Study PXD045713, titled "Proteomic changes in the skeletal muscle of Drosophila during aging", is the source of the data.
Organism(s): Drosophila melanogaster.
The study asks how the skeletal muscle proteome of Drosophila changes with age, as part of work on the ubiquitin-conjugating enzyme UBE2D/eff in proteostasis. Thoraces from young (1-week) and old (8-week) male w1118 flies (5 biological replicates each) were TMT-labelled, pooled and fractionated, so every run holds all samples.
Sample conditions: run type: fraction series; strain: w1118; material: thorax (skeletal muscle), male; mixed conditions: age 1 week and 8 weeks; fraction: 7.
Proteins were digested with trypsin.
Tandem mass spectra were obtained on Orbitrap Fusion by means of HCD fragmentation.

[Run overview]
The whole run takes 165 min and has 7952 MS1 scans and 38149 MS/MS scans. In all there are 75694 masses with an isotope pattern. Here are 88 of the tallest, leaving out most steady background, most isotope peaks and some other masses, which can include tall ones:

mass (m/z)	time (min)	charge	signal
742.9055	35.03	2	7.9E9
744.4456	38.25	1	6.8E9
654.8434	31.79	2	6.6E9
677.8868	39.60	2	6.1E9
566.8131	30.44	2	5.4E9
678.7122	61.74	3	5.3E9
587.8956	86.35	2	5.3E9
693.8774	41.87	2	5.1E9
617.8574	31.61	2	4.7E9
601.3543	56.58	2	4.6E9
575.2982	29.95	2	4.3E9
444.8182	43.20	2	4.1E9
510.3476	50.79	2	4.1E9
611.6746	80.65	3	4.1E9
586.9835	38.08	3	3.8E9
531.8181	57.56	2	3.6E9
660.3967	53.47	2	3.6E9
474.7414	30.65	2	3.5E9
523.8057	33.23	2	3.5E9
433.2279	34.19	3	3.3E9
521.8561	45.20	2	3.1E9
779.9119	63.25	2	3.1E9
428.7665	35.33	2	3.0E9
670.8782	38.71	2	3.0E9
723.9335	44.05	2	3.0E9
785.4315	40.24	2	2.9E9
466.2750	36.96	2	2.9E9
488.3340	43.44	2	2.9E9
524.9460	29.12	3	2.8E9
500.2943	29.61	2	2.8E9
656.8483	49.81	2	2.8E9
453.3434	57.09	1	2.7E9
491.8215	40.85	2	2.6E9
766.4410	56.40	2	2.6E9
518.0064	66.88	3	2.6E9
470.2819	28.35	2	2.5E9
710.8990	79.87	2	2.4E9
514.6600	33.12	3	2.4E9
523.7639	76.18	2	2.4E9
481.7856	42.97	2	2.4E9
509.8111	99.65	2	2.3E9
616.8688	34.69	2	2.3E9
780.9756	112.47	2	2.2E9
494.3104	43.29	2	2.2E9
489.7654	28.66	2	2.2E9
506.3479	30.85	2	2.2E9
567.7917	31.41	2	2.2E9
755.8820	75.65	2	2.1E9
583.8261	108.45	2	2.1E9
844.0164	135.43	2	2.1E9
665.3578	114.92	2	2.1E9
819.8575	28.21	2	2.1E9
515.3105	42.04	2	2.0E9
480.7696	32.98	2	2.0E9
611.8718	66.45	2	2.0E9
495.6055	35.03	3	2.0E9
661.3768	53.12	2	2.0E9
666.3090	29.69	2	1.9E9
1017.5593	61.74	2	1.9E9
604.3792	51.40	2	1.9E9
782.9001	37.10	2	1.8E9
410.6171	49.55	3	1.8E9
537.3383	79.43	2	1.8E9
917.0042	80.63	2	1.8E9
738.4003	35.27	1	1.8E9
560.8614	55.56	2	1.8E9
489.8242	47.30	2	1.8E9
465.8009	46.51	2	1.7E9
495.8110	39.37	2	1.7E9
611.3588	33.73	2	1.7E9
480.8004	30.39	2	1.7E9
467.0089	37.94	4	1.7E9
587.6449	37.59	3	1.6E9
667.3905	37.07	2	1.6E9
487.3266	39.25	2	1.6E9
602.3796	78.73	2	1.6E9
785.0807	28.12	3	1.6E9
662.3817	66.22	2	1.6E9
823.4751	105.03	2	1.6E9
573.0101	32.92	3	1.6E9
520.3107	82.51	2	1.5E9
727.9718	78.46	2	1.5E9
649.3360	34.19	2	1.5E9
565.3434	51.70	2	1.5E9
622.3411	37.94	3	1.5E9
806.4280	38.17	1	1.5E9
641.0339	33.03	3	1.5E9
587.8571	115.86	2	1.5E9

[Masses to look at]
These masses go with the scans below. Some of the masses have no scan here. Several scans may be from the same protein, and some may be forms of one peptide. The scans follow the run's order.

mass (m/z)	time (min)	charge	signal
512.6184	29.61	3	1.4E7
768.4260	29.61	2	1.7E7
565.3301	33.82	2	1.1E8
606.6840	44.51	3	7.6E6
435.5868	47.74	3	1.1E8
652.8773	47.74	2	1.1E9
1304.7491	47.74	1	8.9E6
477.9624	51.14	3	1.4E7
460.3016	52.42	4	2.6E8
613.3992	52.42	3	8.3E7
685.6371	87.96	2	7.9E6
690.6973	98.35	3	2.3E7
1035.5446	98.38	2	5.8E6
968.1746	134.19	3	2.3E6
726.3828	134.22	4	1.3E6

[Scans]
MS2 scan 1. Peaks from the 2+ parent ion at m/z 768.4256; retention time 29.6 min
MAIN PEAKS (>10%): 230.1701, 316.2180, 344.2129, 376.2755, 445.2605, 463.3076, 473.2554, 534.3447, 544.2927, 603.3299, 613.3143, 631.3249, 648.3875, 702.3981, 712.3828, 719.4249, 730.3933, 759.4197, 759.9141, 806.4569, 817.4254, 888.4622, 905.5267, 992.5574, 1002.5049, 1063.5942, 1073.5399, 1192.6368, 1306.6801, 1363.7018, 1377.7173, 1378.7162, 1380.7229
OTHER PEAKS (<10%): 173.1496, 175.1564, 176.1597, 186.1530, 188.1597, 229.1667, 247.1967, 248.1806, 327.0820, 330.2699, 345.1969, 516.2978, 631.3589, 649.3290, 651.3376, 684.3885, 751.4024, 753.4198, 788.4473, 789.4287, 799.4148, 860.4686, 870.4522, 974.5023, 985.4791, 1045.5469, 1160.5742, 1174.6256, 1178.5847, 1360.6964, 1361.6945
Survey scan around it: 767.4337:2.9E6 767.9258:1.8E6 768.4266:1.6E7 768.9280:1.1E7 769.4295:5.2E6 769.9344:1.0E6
Assignments:
y1 +K(+229.16)	376.2755
y2 +S	463.3076
y3 +A	534.3447
y4 +N	648.3875
y5 +A	719.4249
y6 +S	806.4569
y7 +V	905.5267
y8 +S	992.5574
y9 +A	1063.5942
y10 +E	1192.6368
b1 +(+229.16)-N	344.2129
b2 +E	473.2554
b3 +A	544.2927
b4 +S	631.3249
b5 +V	730.3933
b6 +S	817.4254
b7 +A	888.4622
b8 +N	1002.5049
b9 +A	1073.5399
b10 +S	1160.5742
y4-NH3	631.3589
y5-NH3	702.3981
y6-H2O	788.4473
y6-NH3	789.4287
y10-H2O	1174.6256
b4-H2O	613.3143
b5-H2O	712.3828
b6-H2O	799.4148
b7-H2O	870.4522
b8-NH3	985.4791
a1	316.2180
a2	445.2605
a3	516.2978
a4	603.3299
a7	860.4686
a9	1045.5469
precursor-H2O^2	759.4197
precursor-NH3^2	759.9141
tag ion	230.1701
Candidate sequences:
  (+229.16)-NEASVSANASK(+229.16) (99%)
Protein: Glycylpeptide N-tetradecanoyltransferase (Nmt, O61613)

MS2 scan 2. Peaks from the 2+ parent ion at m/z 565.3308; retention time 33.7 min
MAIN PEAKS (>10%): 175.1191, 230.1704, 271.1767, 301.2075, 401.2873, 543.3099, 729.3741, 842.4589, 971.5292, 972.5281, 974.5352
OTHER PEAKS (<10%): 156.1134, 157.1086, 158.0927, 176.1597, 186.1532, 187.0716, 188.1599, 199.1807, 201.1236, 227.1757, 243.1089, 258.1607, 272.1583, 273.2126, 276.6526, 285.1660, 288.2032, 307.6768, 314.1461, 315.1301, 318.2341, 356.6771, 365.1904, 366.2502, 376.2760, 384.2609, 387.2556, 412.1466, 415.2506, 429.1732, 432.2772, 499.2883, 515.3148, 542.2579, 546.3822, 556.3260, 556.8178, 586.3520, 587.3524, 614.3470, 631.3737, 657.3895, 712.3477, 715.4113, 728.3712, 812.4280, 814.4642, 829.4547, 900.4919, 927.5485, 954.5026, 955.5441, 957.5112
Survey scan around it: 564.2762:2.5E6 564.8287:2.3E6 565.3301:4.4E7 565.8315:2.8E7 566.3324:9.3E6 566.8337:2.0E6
Assignments:
y1 +R	175.1191
y2 +I	288.2032
y3 +I	401.2873
y5 +AD	587.3524
y6 +Q	715.4113
y7 +N	829.4547
b1 +(+229.16)-A	301.2075
b2 +N	415.2506
b3 +Q	543.3099
b4 +A	614.3470
b5 +D	729.3741
b6 +I	842.4589
b7 +I	955.5441
y1-H2O	157.1086
y1-NH3	158.0927
y2-NH3	271.1767
y3-NH3	384.2609
y4-NH3	499.2883
y7-NH3	812.4280
b5-NH3	712.3477
a1	273.2126
a2	387.2556
a3	515.3148
a4	586.3520
a6	814.4642
a7	927.5485
precursor-H2O^2	556.3260
precursor-NH3^2	556.8178
internal-AD	187.0716
internal-II-CO	199.1807
internal-II	227.1757
internal-NQ	243.1089
internal-NQA	314.1461
internal-QAD	315.1301
internal-NQAD	429.1732
tag ion	230.1704
Candidate sequences:
  (+229.16)-ANQADIIR (99%)
Protein: Ankyrin (Ank, Q24241)

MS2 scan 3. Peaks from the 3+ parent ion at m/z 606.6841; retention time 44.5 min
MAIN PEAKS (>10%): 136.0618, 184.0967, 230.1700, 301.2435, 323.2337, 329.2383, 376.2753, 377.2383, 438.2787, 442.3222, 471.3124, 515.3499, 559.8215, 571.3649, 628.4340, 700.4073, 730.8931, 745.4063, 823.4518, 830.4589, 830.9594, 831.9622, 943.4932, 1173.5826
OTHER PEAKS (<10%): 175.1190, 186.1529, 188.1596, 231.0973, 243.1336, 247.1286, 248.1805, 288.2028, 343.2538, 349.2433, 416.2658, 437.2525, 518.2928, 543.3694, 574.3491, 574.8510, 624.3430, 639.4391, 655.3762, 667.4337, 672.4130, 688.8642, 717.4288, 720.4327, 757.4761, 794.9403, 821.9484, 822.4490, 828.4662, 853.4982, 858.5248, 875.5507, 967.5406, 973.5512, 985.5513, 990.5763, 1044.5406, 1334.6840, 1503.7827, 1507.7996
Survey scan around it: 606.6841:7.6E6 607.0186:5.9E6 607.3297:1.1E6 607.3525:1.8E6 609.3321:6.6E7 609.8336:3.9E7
Assignments:
y1 +K(+229.16)	376.2753
y3^2 +IR	323.2337
y5 +TE	875.5507
y5^2	438.2787
y6 +D	990.5763
y7^2 +Q	559.8215
y8^2 +E	624.3430
y9^2 +E	688.8642
y10^2 +L	745.4063
b1 +(+229.16)-V	329.2383
b2 +L	442.3222
b3 +E	571.3649
b4 +E	700.4073
b5 +Q	828.4662
b6 +D	943.4932
b7 +T	1044.5406
b8 +E	1173.5826
y2-NH3	515.3499
y3-NH3	628.4340
y4-NH3	757.4761
y5-NH3	858.5248
y6-NH3	973.5512
a1	301.2435
a3	543.3694
a4	672.4130
internal-TE	231.0973
internal-LE	243.1336
tag ion	230.1700
Candidate sequences:
  (+229.16)-VLEEQDTEIRK(+229.16) (99%)
Protein: RE59052p (CG6867, Q8IGN3)

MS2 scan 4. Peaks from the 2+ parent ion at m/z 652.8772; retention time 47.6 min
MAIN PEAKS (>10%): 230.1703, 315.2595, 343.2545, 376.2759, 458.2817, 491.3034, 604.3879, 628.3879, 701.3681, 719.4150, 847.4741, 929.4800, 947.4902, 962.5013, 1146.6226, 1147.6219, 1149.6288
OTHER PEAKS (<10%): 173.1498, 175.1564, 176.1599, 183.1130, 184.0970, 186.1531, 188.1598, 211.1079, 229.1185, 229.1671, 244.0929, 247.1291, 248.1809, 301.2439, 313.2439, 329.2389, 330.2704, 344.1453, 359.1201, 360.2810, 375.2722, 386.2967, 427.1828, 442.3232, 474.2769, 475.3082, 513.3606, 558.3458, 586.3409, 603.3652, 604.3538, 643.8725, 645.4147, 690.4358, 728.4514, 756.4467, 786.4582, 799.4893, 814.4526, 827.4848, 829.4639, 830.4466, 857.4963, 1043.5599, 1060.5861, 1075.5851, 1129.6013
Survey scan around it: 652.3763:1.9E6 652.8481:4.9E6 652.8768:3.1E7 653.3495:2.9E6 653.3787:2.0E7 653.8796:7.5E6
Assignments:
y1 +K(+229.16)	376.2759
y2 +D	491.3034
y3 +L	604.3879
y4 +D	719.4150
y5 +Q	847.4741
y6 +D	962.5013
b1 +(+229.16)-L	343.2545
b2 +D	458.2817
b3 +Q	586.3409
b4 +D	701.3681
b5 +L	814.4526
b6 +D	929.4800
y2-NH3	474.2769
y5-H2O	829.4639
y5-NH3	830.4466
a1	315.2595
a3	558.3458
a5	786.4582
precursor-H2O^2	643.8725
internal-DL	229.1185
internal-DQ	244.0929
internal-DLD	344.1453
internal-DQD	359.1201
tag ion	230.1703
Candidate sequences:
  (+229.16)-LDQDLDK(+229.16) (99%)
Protein: Malic enzyme (Men, Q9NIW2)

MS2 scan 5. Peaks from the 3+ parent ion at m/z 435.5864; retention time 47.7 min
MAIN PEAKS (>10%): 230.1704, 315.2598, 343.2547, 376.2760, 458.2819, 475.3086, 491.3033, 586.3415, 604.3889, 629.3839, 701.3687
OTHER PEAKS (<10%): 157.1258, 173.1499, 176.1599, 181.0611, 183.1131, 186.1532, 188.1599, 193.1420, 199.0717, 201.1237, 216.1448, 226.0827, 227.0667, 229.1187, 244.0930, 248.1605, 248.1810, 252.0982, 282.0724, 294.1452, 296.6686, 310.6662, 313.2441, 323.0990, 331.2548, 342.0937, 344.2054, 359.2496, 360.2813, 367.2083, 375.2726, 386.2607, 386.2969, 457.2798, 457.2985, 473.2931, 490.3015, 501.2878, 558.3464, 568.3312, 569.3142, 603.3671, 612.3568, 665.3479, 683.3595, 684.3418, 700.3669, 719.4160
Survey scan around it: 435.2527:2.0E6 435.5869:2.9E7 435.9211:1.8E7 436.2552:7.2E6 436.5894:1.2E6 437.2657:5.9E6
Same neutral mass as scan 4, at another charge and at about the same time. Recurring here: scan 4's b1, b2, b3, b4, y1, y2, y3 and y4.
Assignments:
y1 +K(+229.16)	376.2760
y2 +D	491.3033
y3 +L	604.3889
y4 +D	719.4160
b1 +(+229.16)-L	343.2547
b2 +D	458.2819
b3 +Q	586.3415
b4 +D	701.3687
y1-NH3	359.2496
y2-H2O	473.2931
b3-H2O	568.3312
b3-NH3	569.3142
b4-H2O	683.3595
b4-NH3	684.3418
a1	315.2598
a3	558.3464
internal-DL-CO	201.1237
internal-DL	229.1187
internal-DQ	244.0930
tag ion	230.1704
Candidate sequences:
  (+229.16)-LDQDLDK(+229.16) (99%)
Protein: Malic enzyme (Men, Q9NIW2)

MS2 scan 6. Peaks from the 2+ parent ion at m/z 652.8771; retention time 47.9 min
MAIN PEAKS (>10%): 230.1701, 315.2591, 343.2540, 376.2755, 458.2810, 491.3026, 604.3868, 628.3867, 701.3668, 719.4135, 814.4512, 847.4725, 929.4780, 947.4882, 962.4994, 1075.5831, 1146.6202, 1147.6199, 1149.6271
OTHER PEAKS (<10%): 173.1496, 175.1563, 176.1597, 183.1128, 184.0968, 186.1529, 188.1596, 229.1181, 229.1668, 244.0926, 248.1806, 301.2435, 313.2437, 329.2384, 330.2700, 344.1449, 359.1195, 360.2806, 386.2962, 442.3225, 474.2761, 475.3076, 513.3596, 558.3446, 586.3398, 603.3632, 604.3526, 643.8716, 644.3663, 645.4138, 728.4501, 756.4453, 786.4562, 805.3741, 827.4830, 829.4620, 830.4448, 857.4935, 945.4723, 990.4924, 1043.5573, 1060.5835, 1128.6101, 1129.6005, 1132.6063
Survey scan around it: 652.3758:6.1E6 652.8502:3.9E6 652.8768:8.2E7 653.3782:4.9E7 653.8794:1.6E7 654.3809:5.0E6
Same precursor as scan 4 and at about the same time. Shared peaks include scan 4's b5, b6, y1, y2, y3, y4, y5 and y6.
Assignments:
y1 +K(+229.16)	376.2755
y2 +D	491.3026
y3 +L	604.3868
y4 +D	719.4135
y5 +Q	847.4725
y6 +D	962.4994
b1 +(+229.16)-L	343.2540
b2 +D	458.2810
b3 +Q	586.3398
b4 +D	701.3668
b5 +L	814.4512
b6 +D	929.4780
y2-NH3	474.2761
y5-H2O	829.4620
y5-NH3	830.4448
y6-NH3	945.4723
a1	315.2591
a3	558.3446
a5	786.4562
precursor-H2O^2	643.8716
precursor-NH3^2	644.3663
internal-DL	229.1181
internal-DQ	244.0926
internal-DLD	344.1449
internal-DQD	359.1195
tag ion	230.1701
Candidate sequences:
  (+229.16)-LDQDLDK(+229.16) (99%)
Protein: Malic enzyme (Men, Q9NIW2)

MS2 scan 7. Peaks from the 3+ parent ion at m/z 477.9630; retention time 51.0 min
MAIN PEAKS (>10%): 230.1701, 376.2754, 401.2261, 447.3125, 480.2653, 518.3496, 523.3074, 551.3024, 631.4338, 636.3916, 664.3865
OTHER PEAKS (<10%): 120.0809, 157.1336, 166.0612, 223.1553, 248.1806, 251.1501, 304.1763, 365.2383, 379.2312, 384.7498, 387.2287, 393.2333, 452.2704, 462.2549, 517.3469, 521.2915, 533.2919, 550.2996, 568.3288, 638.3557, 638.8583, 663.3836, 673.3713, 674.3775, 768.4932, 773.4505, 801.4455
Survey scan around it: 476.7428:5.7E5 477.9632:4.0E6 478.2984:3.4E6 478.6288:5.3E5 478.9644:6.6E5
Assignments:
y1 +K(+229.16)	376.2754
y2 +A	447.3125
y3 +A	518.3496
y4 +I	631.4338
y5 +H	768.4932
y5^2	384.7498
b1 +(+229.16)-Y	393.2333
b2 +S	480.2653
b3 +A	551.3024
b4 +L	664.3865
b5 +H	801.4455
b5^2	401.2261
b2-H2O	462.2549
b3-H2O	533.2919
a1	365.2383
a2	452.2704
a3	523.3074
a4	636.3916
a5	773.4505
internal-LH-CO	223.1553
internal-LH	251.1501
tag ion	230.1701
Candidate sequences:
  (+229.16)-YSALHIAAK(+229.16) (99%)
Protein: Ankyrin (Ank, Q24241)

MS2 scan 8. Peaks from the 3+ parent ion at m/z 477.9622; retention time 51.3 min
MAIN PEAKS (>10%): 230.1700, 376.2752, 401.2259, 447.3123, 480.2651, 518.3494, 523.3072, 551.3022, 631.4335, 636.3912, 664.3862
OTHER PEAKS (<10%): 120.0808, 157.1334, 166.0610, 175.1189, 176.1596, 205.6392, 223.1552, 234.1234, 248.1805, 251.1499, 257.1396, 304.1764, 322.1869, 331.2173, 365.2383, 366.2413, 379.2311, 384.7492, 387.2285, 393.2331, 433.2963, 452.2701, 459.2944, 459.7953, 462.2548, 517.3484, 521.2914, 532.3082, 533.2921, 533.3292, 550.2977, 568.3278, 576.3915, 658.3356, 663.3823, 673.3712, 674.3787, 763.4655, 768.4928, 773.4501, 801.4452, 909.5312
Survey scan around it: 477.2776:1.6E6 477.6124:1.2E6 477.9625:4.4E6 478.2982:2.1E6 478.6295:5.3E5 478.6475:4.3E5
Same precursor as scan 7 and at about the same time. The peaks in common include scan 7's b5, b5^2, y1, y2, y3, y4, y5 and y5^2.
Assignments:
y1 +K(+229.16)	376.2752
y2 +A	447.3123
y3 +A	518.3494
y4 +I	631.4335
y5 +H	768.4928
y5^2	384.7492
b1 +(+229.16)-Y	393.2331
b2 +S	480.2651
b3 +A	551.3022
b4 +L	664.3862
b5 +H	801.4452
b5^2	401.2259
b2-H2O	462.2548
b3-H2O	533.2921
a1	365.2383
a2	452.2701
a3	523.3072
a4	636.3912
a5	773.4501
internal-LH-CO	223.1552
internal-LH	251.1499
internal-ALH	322.1869
tag ion	230.1700
Candidate sequences:
  (+229.16)-YSALHIAAK(+229.16) (99%)
Protein: Ankyrin (Ank, Q24241)

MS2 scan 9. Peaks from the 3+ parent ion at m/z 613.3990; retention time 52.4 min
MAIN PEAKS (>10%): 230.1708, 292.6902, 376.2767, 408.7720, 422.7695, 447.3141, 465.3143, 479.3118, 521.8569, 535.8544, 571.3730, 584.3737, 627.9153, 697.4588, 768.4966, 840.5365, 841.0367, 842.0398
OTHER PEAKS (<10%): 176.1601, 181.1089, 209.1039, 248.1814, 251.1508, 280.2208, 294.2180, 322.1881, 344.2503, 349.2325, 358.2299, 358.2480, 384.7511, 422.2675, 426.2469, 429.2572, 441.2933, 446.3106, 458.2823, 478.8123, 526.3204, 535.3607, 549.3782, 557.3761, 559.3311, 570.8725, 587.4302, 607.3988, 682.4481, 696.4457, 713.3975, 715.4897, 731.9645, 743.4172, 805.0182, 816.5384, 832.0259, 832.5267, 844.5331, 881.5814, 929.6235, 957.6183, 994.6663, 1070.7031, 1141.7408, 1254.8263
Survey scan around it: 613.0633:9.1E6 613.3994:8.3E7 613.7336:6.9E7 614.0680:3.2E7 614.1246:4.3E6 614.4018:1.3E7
Assignments:
y1 +K(+229.16)	376.2767
y2 +A	447.3141
y3 +H	584.3737
y3^2	292.6902
y4 +L	697.4588
y4^2	349.2325
y5 +A	768.4966
y5^2	384.7511
y6 +I	881.5814
y6^2	441.2933
y7 +L	994.6663
b1 +(+229.16)-K(+229.16)	587.4302
b1^2	294.2180
b2 +Q	715.4897
b2^2	358.2480
b3 +E	844.5331
b3^2	422.7695
b4 +L	957.6183
b4^2	479.3118
b5 +I	1070.7031
b5^2	535.8544
b6 +A	1141.7408
b6^2	571.3730
b7 +L	1254.8263
b7^2	627.9153
b8^2 +H	696.4457
b9^2 +A	731.9645
a3	816.5384
a4	929.6235
precursor-H2O^3	607.3988
internal-HA-CO	181.1089
internal-HA	209.1039
internal-LH	251.1508
internal-ALH	322.1881
tag ion	230.1708
Candidate sequences:
  (+229.16)-K(+229.16)QELIALHAK(+229.16) (99%)
Protein: Large ribosomal subunit protein eL19 (RpL19, P36241)

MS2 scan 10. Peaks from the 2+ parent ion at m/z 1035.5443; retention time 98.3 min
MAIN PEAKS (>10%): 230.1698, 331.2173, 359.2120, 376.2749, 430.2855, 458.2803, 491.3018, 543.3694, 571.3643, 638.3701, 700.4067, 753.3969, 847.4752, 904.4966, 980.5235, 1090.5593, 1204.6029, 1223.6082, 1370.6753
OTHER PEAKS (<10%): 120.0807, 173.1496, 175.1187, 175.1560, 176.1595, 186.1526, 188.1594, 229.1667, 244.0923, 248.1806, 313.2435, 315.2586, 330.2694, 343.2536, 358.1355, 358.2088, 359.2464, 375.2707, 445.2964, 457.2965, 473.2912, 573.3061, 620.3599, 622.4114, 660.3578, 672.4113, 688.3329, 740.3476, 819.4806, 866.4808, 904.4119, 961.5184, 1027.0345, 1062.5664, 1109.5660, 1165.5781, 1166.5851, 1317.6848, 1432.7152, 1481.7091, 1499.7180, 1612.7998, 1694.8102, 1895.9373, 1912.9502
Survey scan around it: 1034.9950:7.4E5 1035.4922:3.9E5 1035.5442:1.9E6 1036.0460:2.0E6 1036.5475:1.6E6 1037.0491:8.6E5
Assignments:
y1 +K(+229.16)	376.2749
y2 +D	491.3018
y3 +F	638.3701
y4 +D	753.3969
y5 +I	866.4808
y6 +N	980.5235
y7 +E	1109.5660
y8 +G	1166.5851
y9 +G	1223.6082
y10 +F	1370.6753
y11 +E	1499.7180
y12 +I	1612.7998
b1 +(+229.16)-E	359.2120
b2 +V	458.2803
b3 +I	571.3643
b4 +E	700.4067
b5 +F	847.4752
b6 +G	904.4966
b7 +G	961.5184
b8 +E	1090.5593
b9 +N	1204.6029
b10 +I	1317.6848
b11 +D	1432.7152
b13 +FD	1694.8102
y1-NH3	359.2464
y2-H2O	473.2912
y3-H2O	620.3599
y11-H2O	1481.7091
a1	331.2173
a2	430.2855
a3	543.3694
a4	672.4113
a5	819.4806
a8	1062.5664
precursor-NH3^2	1027.0345
internal-EN	244.0923
internal-GGEN	358.1355
Imm-F	120.0807
tag ion	230.1698
Candidate sequences:
  (+229.16)-EVIEFGGENIDFDK(+229.16) (99%)
Protein: GEO08380p1 (RPA3, Q9VYW3)

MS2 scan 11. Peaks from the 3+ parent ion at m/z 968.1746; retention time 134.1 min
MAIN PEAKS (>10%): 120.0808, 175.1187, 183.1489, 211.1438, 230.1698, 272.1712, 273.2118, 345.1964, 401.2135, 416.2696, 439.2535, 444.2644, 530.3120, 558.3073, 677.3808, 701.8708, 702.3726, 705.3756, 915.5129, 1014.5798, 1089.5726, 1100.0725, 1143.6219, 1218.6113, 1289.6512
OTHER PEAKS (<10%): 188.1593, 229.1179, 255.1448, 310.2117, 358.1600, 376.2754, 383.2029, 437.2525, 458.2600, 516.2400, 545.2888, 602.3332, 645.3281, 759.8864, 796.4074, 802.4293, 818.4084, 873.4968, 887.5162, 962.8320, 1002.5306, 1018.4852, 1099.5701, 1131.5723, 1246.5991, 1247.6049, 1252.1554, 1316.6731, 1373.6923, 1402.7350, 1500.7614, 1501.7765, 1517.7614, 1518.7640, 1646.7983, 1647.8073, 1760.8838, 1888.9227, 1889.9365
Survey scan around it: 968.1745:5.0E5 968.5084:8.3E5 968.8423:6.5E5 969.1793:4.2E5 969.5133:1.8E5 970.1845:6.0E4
Assignments:
y1 +R	175.1187
y2 +P	272.1712
y3 +E	401.2135
y4 +D	516.2400
y5 +K(+229.16)	873.4968
y5^2	437.2525
y6 +E	1002.5306
y7 +S	1089.5726
y7^2	545.2888
y8 +E	1218.6113
y9 +A	1289.6512
y9^2	645.3281
y10 +I	1402.7350
y10^2	701.8708
y11 +D	1517.7614
y12 +E	1646.7983
y14 +EL	1888.9227
y17^2 +PLV	1099.5701
b1 +(+229.16)-D	345.1964
b2 +V	444.2644
b3 +N	558.3073
b4 +F	705.3756
b5 +P	802.4293
b6 +L	915.5129
b7 +V	1014.5798
b8 +E	1143.6219
b11 +LED	1500.7614
y2-NH3	255.1448
y3-H2O	383.2029
a2	416.2696
a3	530.3120
a4	677.3808
a6	887.5162
internal-PL-CO	183.1489
internal-PL	211.1438
internal-VE	229.1179
internal-PLV	310.2117
internal-LED	358.1600
internal-PLVE	439.2535
internal-EK(+229.16)D	602.3332
Imm-F	120.0808
tag ion	230.1698
y10^2 M+1	702.3726
y17^2 M+1	1100.0725
b11 M+1	1501.7765
y11 M+1	1518.7640
y14 M+1	1889.9365
Candidate sequences:
  (+229.16)-DVNFPLVELEDIAESEK(+229.16)DEPR (99%)
Protein: Uncharacterized protein, isoform A (CG18499, Q9VKQ0)

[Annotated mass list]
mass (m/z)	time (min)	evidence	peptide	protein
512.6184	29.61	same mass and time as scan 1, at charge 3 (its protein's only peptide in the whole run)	(+229.16)-NEASVSANASK(+229.16)	Nmt (rests on one peptide)
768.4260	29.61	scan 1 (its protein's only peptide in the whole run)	(+229.16)-NEASVSANASK(+229.16)	Nmt (rests on one peptide)
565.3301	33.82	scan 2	(+229.16)-ANQADIIR	Ank
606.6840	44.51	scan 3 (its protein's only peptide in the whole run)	(+229.16)-VLEEQDTEIRK(+229.16)	RE59052p (Q8IGN3) (rests on one peptide)
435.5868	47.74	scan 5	(+229.16)-LDQDLDK(+229.16)	Men
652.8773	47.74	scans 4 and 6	(+229.16)-LDQDLDK(+229.16)	Men
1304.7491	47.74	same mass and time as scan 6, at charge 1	(+229.16)-LDQDLDK(+229.16)	Men
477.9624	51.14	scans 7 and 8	(+229.16)-YSALHIAAK(+229.16)	Ank
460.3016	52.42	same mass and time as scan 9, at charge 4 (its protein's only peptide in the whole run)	(+229.16)-K(+229.16)QELIALHAK(+229.16)	RpL19 (rests on one peptide)
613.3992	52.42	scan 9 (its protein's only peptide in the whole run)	(+229.16)-K(+229.16)QELIALHAK(+229.16)	RpL19 (rests on one peptide)
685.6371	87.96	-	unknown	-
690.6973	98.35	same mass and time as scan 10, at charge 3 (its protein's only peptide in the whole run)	(+229.16)-EVIEFGGENIDFDK(+229.16)	RPA3 (rests on one peptide)
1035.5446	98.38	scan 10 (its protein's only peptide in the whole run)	(+229.16)-EVIEFGGENIDFDK(+229.16)	RPA3 (rests on one peptide)
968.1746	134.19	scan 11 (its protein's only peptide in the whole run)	(+229.16)-DVNFPLVELEDIAESEK(+229.16)DEPR	Uncharacterized protein, isoform A (Q9VKQ0) (rests on one peptide)
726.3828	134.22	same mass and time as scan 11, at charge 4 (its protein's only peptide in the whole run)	(+229.16)-DVNFPLVELEDIAESEK(+229.16)DEPR	Uncharacterized protein, isoform A (Q9VKQ0) (rests on one peptide)

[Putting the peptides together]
- Scans 2, 7 and 8: 2 peptides of Ankyrin (Ank, Q24241). These scans cover residues 475-482 and 531-539 of its 1549 residues.